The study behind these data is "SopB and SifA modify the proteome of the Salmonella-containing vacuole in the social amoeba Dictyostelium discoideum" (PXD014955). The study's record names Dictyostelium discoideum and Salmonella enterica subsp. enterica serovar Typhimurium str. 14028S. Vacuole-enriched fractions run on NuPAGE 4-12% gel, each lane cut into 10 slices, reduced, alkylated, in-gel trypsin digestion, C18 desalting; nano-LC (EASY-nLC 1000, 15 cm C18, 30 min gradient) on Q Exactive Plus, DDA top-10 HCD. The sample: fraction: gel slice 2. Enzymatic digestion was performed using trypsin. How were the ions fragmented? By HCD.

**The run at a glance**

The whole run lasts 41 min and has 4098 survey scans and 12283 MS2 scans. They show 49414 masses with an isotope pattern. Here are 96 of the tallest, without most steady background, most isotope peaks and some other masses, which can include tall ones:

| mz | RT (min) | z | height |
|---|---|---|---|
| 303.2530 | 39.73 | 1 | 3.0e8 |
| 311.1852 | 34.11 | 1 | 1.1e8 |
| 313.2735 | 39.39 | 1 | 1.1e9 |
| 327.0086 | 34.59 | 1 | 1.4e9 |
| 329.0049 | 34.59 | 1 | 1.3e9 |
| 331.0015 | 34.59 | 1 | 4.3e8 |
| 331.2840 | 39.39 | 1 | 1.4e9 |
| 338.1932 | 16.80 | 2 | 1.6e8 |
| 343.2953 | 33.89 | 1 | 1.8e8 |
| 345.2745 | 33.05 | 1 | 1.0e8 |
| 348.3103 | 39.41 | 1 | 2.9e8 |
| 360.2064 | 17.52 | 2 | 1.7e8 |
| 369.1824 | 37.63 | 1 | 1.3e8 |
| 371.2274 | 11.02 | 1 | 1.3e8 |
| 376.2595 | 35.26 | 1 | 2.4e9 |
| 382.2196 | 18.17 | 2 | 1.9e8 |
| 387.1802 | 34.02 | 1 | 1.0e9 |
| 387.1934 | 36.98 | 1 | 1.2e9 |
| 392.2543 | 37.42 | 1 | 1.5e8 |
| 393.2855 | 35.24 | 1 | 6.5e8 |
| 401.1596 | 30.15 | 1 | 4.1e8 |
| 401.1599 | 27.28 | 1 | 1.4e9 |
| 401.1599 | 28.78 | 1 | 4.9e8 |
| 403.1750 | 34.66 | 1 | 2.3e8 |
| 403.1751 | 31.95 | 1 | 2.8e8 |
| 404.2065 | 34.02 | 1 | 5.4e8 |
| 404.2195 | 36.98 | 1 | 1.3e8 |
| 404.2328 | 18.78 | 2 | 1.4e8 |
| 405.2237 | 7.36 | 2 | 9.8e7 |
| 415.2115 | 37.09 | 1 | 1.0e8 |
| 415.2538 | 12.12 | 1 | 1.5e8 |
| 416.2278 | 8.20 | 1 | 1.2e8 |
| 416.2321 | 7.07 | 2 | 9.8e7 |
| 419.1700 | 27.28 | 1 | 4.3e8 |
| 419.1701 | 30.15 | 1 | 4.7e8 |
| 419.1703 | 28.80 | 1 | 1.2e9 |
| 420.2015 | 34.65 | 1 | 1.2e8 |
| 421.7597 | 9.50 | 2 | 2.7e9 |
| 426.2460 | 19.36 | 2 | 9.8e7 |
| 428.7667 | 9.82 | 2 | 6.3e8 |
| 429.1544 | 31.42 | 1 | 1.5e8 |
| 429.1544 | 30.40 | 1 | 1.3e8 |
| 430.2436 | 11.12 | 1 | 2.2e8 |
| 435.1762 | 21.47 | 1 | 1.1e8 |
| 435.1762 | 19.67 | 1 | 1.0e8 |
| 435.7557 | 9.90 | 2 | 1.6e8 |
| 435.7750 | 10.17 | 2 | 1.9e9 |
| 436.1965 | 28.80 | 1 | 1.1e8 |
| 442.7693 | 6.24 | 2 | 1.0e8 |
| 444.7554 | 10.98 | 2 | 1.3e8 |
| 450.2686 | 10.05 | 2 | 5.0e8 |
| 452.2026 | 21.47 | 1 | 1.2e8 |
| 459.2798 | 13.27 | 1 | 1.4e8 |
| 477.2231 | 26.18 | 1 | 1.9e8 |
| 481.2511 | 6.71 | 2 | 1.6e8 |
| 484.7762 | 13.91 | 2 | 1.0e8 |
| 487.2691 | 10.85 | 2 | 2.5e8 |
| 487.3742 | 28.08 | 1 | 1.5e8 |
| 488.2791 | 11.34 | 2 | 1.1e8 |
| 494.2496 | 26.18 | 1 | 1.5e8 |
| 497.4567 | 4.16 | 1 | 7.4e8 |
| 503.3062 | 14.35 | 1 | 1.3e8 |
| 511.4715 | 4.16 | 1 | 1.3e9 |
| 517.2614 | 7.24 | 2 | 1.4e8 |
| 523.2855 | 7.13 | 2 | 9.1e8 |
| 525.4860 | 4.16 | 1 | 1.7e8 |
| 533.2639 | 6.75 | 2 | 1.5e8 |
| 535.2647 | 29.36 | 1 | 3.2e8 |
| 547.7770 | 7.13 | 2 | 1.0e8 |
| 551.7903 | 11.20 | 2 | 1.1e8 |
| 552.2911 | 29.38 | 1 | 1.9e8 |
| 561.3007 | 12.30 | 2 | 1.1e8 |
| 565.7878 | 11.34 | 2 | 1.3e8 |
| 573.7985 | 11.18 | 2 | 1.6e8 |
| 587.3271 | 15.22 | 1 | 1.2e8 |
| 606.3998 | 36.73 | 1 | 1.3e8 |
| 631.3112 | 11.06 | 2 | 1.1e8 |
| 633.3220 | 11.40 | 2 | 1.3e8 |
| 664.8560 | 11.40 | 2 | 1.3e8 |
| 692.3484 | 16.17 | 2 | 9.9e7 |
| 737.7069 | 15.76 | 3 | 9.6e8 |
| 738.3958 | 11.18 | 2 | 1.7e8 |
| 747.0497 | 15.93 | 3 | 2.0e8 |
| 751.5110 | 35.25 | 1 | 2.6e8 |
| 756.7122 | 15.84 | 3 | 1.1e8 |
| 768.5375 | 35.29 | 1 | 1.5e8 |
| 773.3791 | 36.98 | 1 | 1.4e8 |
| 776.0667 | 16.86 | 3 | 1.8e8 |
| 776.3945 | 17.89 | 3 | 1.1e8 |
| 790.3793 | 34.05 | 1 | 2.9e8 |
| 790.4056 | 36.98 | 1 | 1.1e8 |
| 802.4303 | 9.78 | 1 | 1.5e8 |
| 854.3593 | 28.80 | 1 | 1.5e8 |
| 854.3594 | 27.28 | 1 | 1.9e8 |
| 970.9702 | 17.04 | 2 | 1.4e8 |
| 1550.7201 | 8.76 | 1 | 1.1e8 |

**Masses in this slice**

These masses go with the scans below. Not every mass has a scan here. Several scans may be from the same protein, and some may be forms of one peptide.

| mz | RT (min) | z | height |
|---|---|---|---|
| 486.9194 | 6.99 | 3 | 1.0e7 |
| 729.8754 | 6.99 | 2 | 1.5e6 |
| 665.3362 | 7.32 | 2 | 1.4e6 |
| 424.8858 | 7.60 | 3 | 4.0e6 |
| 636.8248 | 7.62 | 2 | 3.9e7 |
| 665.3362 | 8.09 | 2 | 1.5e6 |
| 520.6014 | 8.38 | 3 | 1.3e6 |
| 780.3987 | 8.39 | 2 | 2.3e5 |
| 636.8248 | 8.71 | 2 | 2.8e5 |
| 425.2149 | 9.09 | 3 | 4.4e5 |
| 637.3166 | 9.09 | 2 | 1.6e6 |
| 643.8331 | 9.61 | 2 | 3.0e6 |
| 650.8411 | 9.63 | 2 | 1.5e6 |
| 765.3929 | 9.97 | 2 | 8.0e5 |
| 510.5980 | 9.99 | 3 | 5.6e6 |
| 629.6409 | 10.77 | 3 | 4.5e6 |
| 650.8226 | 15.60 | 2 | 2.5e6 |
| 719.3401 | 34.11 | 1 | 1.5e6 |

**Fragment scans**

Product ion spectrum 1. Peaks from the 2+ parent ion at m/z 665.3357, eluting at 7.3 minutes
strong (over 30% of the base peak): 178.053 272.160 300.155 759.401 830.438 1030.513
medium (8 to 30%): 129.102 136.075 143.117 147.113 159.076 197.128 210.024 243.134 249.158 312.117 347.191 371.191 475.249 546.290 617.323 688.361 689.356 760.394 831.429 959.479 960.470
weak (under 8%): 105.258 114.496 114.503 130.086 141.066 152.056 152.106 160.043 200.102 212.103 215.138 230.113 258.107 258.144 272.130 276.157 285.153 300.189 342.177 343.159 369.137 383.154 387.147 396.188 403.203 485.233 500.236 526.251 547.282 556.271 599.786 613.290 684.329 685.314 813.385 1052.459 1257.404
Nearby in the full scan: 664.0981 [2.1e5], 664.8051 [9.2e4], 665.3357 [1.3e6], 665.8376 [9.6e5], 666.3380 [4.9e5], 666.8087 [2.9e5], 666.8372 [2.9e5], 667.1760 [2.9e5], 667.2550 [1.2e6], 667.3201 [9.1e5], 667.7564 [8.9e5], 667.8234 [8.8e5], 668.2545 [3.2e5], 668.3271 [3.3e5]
Matched peaks: 147.113 y1 +K; 276.157 y2 +E; 347.191 y3 +A; 475.249 y4 +Q; 546.290 y5 +A; 617.323 y6 +A; 688.361 y7 +A; 759.401 y8 +A; 830.438 y9 +A; 959.479 y10 +E; 1030.513 y11 +A; 300.155 b2 +LE[Carbamidomethyl]; 371.191 b3 +A; 500.236 b4 +E; 129.102 y1-H2O; 130.086 y1-NH3; 258.144 y2-H2O; 599.786 y12-H2O 2+; 272.160 a2; 200.102 internal AQ; 230.113 internal E[Carbamidomethyl]A-CO; 258.107 internal E[Carbamidomethyl]A; 285.153 internal AAAA; 342.177 internal AAAQ; 343.159 internal AEAA
Proposed peptide: LE[Carbamidomethyl]AEAAAAAQAEK [tentative, 50%] / [Carbamidomethyl]-LEAEAAAAAQAEK [doubtful, 20%]
Positional isomers that this scan does not fully resolve.

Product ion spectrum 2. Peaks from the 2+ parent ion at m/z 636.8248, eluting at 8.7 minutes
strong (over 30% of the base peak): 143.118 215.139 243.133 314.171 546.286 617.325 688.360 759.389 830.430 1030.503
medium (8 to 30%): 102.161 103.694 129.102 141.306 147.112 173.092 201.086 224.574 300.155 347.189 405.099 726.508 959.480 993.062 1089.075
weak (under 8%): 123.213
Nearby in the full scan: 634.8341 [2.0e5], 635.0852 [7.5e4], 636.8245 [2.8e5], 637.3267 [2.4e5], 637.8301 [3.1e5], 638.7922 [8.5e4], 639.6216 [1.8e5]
Matched peaks: 147.112 y1 +K; 347.189 y3 +AE; 546.286 y5 +AQ; 617.325 y6 +A; 688.360 y7 +A; 759.389 y8 +A; 830.430 y9 +A; 959.480 y10 +E; 1030.503 y11 +A; 243.133 b2 +LE; 314.171 b3 +A; 129.102 y1-H2O; 300.155 y6-H2O 2+; 215.139 a2; 173.092 internal EA-CO; 201.086 internal EA
Proposed peptide: LEAEAAAAAQAEK [confident, 99%]

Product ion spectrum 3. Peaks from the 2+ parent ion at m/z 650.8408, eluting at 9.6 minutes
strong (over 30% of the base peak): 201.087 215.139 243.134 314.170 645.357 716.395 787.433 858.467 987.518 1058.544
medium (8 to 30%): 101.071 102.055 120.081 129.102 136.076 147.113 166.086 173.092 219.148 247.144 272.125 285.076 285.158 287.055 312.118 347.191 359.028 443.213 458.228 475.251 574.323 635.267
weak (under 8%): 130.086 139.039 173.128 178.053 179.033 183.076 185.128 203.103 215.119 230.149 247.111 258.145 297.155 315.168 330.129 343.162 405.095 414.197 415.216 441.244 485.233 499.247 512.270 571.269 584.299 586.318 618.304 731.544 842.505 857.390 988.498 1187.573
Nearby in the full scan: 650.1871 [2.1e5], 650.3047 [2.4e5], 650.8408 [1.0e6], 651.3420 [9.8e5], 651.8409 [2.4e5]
Matched peaks: 147.113 y1 +K; 347.191 y3 +AE; 475.251 y4 +Q; 574.323 y5 +V; 645.357 y6 +A; 716.395 y7 +A; 787.433 y8 +A; 858.467 y9 +A; 987.518 y10 +E; 1058.544 y11 +A; 1187.573 y12 +E; 243.134 b2 +LE; 314.170 b3 +A; 443.213 b4 +E; 129.102 y1-H2O; 130.086 y1-NH3; 258.145 y2-H2O; 458.228 y4-NH3; 215.139 a2; 415.216 a4; 173.092 internal EA-CO; 183.076 internal EA-H2O; 201.087 internal EA; 272.125 internal AEA; 285.158 internal AAAA; 312.118 internal EAE-H2O; 330.129 internal EAE; 343.162 internal AEAA; 101.071 immonium Q; 102.055 immonium E
Proposed peptide: LEAEAAAAVQAEK [confident, 99%]

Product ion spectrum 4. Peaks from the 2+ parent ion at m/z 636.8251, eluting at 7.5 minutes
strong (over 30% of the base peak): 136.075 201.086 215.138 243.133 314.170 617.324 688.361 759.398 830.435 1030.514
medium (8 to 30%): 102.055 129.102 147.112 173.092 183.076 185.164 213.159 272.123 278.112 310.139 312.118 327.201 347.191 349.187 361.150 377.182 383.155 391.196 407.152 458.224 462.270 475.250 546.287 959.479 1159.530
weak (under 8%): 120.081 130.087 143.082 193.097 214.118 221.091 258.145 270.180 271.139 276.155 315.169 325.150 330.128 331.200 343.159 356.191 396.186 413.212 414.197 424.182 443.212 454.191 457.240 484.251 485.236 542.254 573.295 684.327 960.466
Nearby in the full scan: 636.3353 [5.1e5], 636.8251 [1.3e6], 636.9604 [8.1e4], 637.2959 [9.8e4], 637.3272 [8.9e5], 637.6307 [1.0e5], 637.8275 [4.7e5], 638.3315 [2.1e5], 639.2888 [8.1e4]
The same precursor as scan 2. Shared peaks include scan 2's y3, y5, y6, y7, y8, y9, y10 and y11.
Matched peaks: 147.112 y1 +K; 276.155 y2 +E; 347.191 y3 +A; 475.250 y4 +Q; 546.287 y5 +A; 617.324 y6 +A; 688.361 y7 +A; 759.398 y8 +A; 830.435 y9 +A; 959.479 y10 +E; 1030.514 y11 +A; 243.133 b2 +LE; 314.170 b3 +A; 443.212 b4 +E; 129.102 y1-H2O; 130.087 y1-NH3; 258.145 y2-H2O; 457.240 y4-H2O; 458.224 y4-NH3; 215.138 a2; 143.082 internal AA; 173.092 internal EA-CO; 183.076 internal EA-H2O; 201.086 internal EA; 214.118 internal AAA; 271.139 internal AAQ; 272.123 internal AEA; 312.118 internal EAE-H2O; 330.128 internal EAE; 343.159 internal AEAA; 102.055 immonium E
Proposed peptide: LEAEAAAAAQAEK [confident, 99%]

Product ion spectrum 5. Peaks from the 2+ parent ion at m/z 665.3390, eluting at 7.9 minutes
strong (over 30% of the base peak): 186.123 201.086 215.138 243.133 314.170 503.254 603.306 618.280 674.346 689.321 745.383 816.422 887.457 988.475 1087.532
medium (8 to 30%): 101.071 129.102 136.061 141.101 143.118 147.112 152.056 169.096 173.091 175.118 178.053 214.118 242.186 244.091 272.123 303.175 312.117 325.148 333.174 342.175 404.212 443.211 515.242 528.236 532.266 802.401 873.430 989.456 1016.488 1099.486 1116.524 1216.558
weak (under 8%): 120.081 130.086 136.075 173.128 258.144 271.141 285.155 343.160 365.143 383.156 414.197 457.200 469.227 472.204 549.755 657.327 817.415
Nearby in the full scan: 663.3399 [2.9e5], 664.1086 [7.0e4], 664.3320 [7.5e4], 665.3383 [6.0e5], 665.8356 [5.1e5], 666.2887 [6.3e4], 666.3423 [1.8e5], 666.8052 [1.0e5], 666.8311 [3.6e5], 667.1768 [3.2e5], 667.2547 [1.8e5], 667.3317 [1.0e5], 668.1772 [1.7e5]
Relative to scan 4, this peptide measures about 57.03 Da heavier. Recurring here: scan 4's b2, b3, b4 and y1. Moved by the same mass: that scan's y2 to 333.174, y3 to 404.212, y4 to 532.266, y5 to 603.306, y6 to 674.346.
Matched peaks: 147.112 y1 +K; 333.174 y2 +E[Carbamidomethyl]; 404.212 y3 +A; 532.266 y4 +Q; 603.306 y5 +A; 674.346 y6 +A; 745.383 y7 +A; 816.422 y8 +A; 887.457 y9 +A; 1016.488 y10 +E; 1087.532 y11 +A; 1216.558 y12 +E; 243.133 b2 +LE; 314.170 b3 +A; 443.211 b4 +E; 129.102 y1-H2O; 130.086 y1-NH3; 515.242 y4-NH3; 657.327 y6-NH3; 215.138 a2; 173.091 internal EA-CO; 201.086 internal EA; 214.118 internal AAA; 271.141 internal AAQ; 272.123 internal AEA; 285.155 internal AAAA; 342.175 internal AAAQ; 343.160 internal AEAA; 457.200 internal AQAE[Carbamidomethyl]; 101.071 immonium Q
Proposed peptide: LEAEAAAAAQAE[Carbamidomethyl]K [fairly confident, 90%]

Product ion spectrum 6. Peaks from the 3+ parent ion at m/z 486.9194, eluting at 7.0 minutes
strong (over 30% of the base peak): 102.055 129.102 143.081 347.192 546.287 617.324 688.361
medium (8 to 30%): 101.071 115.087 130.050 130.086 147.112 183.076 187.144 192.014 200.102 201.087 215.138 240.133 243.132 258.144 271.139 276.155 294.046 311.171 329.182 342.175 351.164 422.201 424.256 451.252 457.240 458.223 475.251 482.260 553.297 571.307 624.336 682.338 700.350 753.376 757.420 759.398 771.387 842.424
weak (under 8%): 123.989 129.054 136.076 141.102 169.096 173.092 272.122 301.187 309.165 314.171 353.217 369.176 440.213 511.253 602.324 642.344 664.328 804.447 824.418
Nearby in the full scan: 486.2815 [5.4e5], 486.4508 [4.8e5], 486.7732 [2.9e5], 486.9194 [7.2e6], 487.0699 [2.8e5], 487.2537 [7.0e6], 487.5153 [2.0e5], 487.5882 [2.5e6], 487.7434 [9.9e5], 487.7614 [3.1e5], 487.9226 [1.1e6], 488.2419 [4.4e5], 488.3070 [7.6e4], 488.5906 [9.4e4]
Matched peaks: 147.112 y1 +K; 276.155 y2 +E; 347.192 y3 +A; 475.251 y4 +Q; 546.287 y5 +A; 617.324 y6 +A; 309.165 y6 2+; 688.361 y7 +A; 759.398 y8 +A; 258.144 b2 +EK; 571.307 b5 +LEA; 700.350 b6 +E; 771.387 b7 +A; 842.424 b8 +A; 129.102 y1-H2O; 130.086 y1-NH3; 329.182 y3-H2O; 457.240 y4-H2O; 458.223 y4-NH3; 240.133 b2-H2O; 353.217 b3-H2O; 482.260 b4-H2O; 553.297 b5-H2O; 682.338 b6-H2O; 753.376 b7-H2O; 824.418 b8-H2O; 102.055 a1; 115.087 internal AA-CO; 143.081 internal AA; 173.092 internal EA-CO; 183.076 internal EA-H2O; 200.102 internal AQ; 201.087 internal EA; 215.138 internal LE-CO; 243.132 internal LE; 271.139 internal AAQ; 272.122 internal AEA; 314.171 internal LEA; 342.175 internal AAAQ; 101.071 immonium Q
Proposed peptide: EKLEAEAAAAQAEK [confident, 99%]

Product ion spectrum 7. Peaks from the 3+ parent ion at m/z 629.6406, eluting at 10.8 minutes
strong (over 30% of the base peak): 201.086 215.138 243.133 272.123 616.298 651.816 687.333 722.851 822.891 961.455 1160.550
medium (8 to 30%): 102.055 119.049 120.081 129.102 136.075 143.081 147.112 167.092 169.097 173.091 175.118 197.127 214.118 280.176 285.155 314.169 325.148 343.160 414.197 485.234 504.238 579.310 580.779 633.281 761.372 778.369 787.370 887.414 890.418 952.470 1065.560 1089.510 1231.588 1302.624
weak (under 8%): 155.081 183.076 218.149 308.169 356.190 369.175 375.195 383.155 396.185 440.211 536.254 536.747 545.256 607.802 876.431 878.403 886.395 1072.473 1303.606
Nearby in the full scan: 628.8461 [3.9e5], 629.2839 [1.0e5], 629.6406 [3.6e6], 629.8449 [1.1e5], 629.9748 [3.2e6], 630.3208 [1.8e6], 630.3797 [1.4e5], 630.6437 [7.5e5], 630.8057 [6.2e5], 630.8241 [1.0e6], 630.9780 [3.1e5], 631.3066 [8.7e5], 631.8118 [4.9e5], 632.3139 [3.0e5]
Relative to scan 5, this peptide measures about 557.24 Da heavier. Shared peaks include scan 5's b2 and b3. Moved by the same mass: scan 5's y2 to 890.418 (y7 here), y3 to 961.455 (y8 here), y4 to 1089.510 (y9 here), y5 to 1160.550 (y10 here), y6 to 1231.588 (y11 here).
Matched peaks: 175.118 y1 +R; 375.195 y3 +AE; 504.238 y4 +E; 633.281 y5 +E; 761.372 y6 +K; 890.418 y7 +E; 961.455 y8 +A; 1089.510 y9 +Q; 545.256 y9 2+; 1160.550 y10 +A; 580.779 y10 2+; 1231.588 y11 +A; 616.298 y11 2+; 1302.624 y12 +A; 651.816 y12 2+; 687.333 y13 2+ +A; 722.851 y14 2+ +A; 787.370 y15 2+ +E; 822.891 y16 2+ +A; 887.414 y17 2+ +E; 243.133 b2 +LE; 314.169 b3 +A; 536.254 y9-H2O 2+; 536.747 y9-NH3 2+; 778.369 y15-H2O 2+; 878.403 y17-H2O 2+; 215.138 a2; 143.081 internal AA; 173.091 internal EA-CO; 183.076 internal EA-H2O; 201.086 internal EA; 214.118 internal AAA; 272.123 internal AEA; 285.155 internal AAAA; 343.160 internal AEAA; 102.055 immonium E
Proposed peptide: LEAEAAAAAQAEKEEAER [confident, 99%]

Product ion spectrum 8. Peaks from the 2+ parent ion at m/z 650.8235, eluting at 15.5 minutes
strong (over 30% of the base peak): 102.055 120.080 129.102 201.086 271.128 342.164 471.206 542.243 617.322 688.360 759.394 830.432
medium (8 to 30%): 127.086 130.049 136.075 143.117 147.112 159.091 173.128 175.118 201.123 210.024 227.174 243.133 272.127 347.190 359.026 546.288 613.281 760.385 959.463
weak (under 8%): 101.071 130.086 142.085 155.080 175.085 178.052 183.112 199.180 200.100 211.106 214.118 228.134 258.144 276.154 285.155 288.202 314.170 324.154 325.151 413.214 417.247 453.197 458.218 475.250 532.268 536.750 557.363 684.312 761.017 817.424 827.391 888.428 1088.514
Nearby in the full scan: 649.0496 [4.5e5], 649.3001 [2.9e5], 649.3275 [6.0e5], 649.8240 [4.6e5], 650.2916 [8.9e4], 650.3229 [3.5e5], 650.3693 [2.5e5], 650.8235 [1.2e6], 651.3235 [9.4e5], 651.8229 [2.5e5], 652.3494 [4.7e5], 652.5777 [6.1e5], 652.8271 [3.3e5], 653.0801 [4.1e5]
Compared with scan 4, the neutral mass is about 28.00 Da heavier. Shared peaks include that scan's y2, y3, y4, y5, y6, y7, y8 and y9. Moved by the same mass: that scan's b2 to 271.128, b3 to 342.164, b4 to 471.206.
Matched peaks: 147.112 y1 +K; 276.154 y2 +E; 347.190 y3 +A; 475.250 y4 +Q; 546.288 y5 +A; 617.322 y6 +A; 688.360 y7 +A; 759.394 y8 +A; 830.432 y9 +A; 142.085 b1 +[Formyl]-L; 271.128 b2 +E; 342.164 b3 +A; 471.206 b4 +E; 542.243 b5 +A; 613.281 b6 +A; 684.312 b7 +A; 129.102 y1-H2O; 130.086 y1-NH3; 258.144 y2-H2O; 458.218 y4-NH3; 324.154 b3-H2O; 453.197 b4-H2O; 243.133 a2; 314.170 a3; 200.100 internal AQ; 201.086 internal EA; 214.118 internal AAA; 285.155 internal AAAA; 101.071 immonium Q; 102.055 immonium E
Proposed peptide: [Formyl]-LEAEAAAAAQAEK [fairly confident, 90%]

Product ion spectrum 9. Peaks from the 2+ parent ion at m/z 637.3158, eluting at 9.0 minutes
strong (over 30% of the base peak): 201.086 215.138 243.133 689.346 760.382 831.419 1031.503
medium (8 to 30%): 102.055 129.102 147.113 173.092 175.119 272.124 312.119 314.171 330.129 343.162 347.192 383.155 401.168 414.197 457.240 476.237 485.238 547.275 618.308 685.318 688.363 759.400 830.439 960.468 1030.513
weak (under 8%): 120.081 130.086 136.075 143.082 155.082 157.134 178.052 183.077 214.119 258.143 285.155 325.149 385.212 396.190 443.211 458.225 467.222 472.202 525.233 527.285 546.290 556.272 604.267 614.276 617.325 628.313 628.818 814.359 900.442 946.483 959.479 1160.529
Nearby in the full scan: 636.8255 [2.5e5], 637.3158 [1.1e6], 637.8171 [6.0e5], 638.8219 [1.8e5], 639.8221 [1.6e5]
Compared with scan 4, this peptide measures about 0.98 Da heavier. Recurring here: scan 4's b2, b3, b4, y1 and y3. Shifted by that mass: scan 4's y4 to 476.237, y5 to 547.275, y6 to 618.308, y7 to 689.346, y8 to 760.382.
Matched peaks: 147.113 y1 +K; 347.192 y3 +AE; 476.237 y4 +Q[Deamidated]; 547.275 y5 +A; 618.308 y6 +A; 689.346 y7 +A; 760.382 y8 +A; 831.419 y9 +A; 960.468 y10 +E; 1031.503 y11 +A; 1160.529 y12 +E; 243.133 b2 +LE; 314.171 b3 +A; 443.211 b4 +E; 129.102 y1-H2O; 130.086 y1-NH3; 258.143 y2-H2O; 458.225 y4-H2O; 215.138 a2; 628.313 parent-H2O 2+; 143.082 internal AA; 173.092 internal EA-CO; 183.077 internal EA-H2O; 201.086 internal EA; 214.119 internal AAA; 272.124 internal AEA; 285.155 internal AAAA; 312.119 internal EAE-H2O; 330.129 internal EAE; 343.162 internal AEAA; 401.168 internal EAEA; 102.055 immonium E; 628.818 parent-H2O 2+ iso1
Proposed peptide: LEAEAAAAAQ[Deamidated]AEK [confident, 98%]

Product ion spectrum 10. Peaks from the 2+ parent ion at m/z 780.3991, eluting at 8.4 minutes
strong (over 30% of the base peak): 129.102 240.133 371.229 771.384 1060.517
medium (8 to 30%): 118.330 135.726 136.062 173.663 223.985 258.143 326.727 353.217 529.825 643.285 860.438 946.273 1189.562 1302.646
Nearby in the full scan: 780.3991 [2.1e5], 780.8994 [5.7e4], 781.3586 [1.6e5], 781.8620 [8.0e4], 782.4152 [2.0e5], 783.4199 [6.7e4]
Matched peaks: 860.438 y9; 1060.517 y11 +AE; 1189.562 y12 +E; 1302.646 y13 +L; 258.143 b2 +EK; 371.229 b3 +L; 771.384 b7; 129.102 y1-H2O; 240.133 b2-H2O; 353.217 b3-H2O
Proposed peptide: EKLEAEAAAATQAEK [fairly confident, 90%]

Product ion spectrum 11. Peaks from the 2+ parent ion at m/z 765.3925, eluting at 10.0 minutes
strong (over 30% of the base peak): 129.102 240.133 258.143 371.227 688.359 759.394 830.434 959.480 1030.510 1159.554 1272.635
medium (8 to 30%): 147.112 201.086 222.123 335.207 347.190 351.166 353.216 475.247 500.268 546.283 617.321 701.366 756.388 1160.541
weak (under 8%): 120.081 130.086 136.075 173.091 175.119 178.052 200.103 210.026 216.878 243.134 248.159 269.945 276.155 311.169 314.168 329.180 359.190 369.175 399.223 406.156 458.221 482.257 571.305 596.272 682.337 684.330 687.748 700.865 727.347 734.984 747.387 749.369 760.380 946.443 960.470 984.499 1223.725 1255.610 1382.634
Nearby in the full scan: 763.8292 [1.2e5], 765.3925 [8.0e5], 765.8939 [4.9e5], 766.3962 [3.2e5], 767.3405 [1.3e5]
Compared with scan 4, the neutral mass is about 257.13 Da heavier. Recurring here: scan 4's y4, y5, y6, y7, y8, y9, y10 and y11. Moved by the same mass: that scan's b2 to 500.268 (b4 here), b3 to 571.305 (b5 here).
Matched peaks: 147.112 y1 +K; 276.155 y2 +E; 347.190 y3 +A; 475.247 y4 +Q; 546.283 y5 +A; 617.321 y6 +A; 688.359 y7 +A; 759.394 y8 +A; 830.434 y9 +A; 959.480 y10 +E; 1030.510 y11 +A; 1159.554 y12 +E; 1272.635 y13 +L; 700.865 y14 2+ +K; 258.143 b2 +EK; 371.227 b3 +L; 500.268 b4 +E; 571.305 b5 +A; 984.499 b10; 129.102 y1-H2O; 130.086 y1-NH3; 329.180 y3-H2O; 458.221 y4-NH3; 1255.610 y13-NH3; 240.133 b2-H2O; 353.216 b3-H2O; 482.257 b4-H2O; 682.337 b6-H2O; 756.388 parent-H2O 2+; 173.091 internal EA-CO; 200.103 internal AQ; 201.086 internal EA; 243.134 internal LE; 314.168 internal LEA; 701.366 y14 2+ iso1
Proposed peptide: EKLEAEAAAAAQAEK [confident, 99%]

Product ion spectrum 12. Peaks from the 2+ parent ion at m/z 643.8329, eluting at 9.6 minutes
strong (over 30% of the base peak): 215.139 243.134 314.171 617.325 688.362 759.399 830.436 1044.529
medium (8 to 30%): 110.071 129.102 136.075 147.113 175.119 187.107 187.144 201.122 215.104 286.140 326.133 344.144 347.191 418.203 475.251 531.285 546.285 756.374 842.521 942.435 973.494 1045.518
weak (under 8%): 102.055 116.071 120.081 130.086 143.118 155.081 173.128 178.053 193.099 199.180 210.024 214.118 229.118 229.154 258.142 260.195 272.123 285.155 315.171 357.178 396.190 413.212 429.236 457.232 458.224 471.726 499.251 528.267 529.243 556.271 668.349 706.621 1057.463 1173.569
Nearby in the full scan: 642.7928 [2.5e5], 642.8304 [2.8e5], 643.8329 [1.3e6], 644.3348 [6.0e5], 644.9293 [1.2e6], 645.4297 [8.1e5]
Compared with scan 4, this peptide measures about 14.02 Da heavier. Shared peaks include scan 4's y1, y3, y4, y5, y6, y7, y8 and y9. Moved by the same mass: that scan's b4 to 457.232, y10 to 973.494, y11 to 1044.529.
Matched peaks: 147.113 y1 +K; 347.191 y3 +AE; 475.251 y4 +Q; 546.285 y5 +A; 617.325 y6 +A; 688.362 y7 +A; 759.399 y8 +A; 830.436 y9 +A; 973.494 y10 +E[Methyl]; 1044.529 y11 +A; 1173.569 y12 +E; 243.134 b2 +LE; 314.171 b3 +A; 457.232 b4 +E[Methyl]; 528.267 b5 +A; 129.102 y1-H2O; 130.086 y1-NH3; 258.142 y2-H2O; 458.224 y4-NH3; 215.139 a2; 429.236 a4; 187.107 internal AE[Methyl]-CO; 214.118 internal AAA; 215.104 internal AE[Methyl]; 285.155 internal AAAA; 286.140 internal AE[Methyl]A; 326.133 internal EAE[Methyl]-H2O; 344.144 internal EAE[Methyl]; 357.178 internal AE[Methyl]AA; 102.055 immonium E
Proposed peptide: LEAE[Methyl]AAAAAQAEK [fairly confident, 90%]

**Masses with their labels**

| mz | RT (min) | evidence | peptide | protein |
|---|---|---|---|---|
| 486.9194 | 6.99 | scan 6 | EKLEAEAAAAQAEK | DDB_G0269086 |
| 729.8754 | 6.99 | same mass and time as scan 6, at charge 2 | EKLEAEAAAAQAEK | DDB_G0269086 |
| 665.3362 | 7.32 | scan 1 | LE[Carbamidomethyl]AEAAAAAQAEK (uncertain) | DDB_G0269086, if the peptide is right |
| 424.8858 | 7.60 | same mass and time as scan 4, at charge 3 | LEAEAAAAAQAEK | DDB_G0269086 |
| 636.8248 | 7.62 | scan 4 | LEAEAAAAAQAEK | DDB_G0269086 |
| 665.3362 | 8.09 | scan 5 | LEAEAAAAAQAE[Carbamidomethyl]K | DDB_G0269086 |
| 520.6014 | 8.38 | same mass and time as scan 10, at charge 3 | EKLEAEAAAATQAEK | DDB_G0269086 |
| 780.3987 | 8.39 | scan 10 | EKLEAEAAAATQAEK | DDB_G0269086 |
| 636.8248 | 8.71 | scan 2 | LEAEAAAAAQAEK | DDB_G0269086 |
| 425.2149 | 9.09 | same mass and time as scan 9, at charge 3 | LEAEAAAAAQ[Deamidated]AEK | DDB_G0269086 |
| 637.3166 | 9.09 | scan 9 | LEAEAAAAAQ[Deamidated]AEK | DDB_G0269086 |
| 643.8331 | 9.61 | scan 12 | LEAE[Methyl]AAAAAQAEK | DDB_G0269086 |
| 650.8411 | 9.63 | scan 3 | LEAEAAAAVQAEK | DDB_G0269086 |
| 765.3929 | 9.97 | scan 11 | EKLEAEAAAAAQAEK | DDB_G0269086 |
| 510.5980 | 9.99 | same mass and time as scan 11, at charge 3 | EKLEAEAAAAAQAEK | DDB_G0269086 |
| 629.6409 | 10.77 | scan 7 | LEAEAAAAAQAEKEEAER | DDB_G0269086 |
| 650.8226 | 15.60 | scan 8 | [Formyl]-LEAEAAAAAQAEK | DDB_G0269086 |
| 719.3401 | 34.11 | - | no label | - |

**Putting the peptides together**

- Scans 2, 3, 4, 5, 6, 7, 8, 9, 10, 11 and 12: 6 peptides of Uncharacterized abhydrolase domain-containing protein DDB_G0269086 (DDB_G0269086, Q55EQ3). These scans cover residues 429-441, 459-471, 485-499, 528-542, 590-607 and 611-624 of its 937 residues. Scan 1 may belong here too.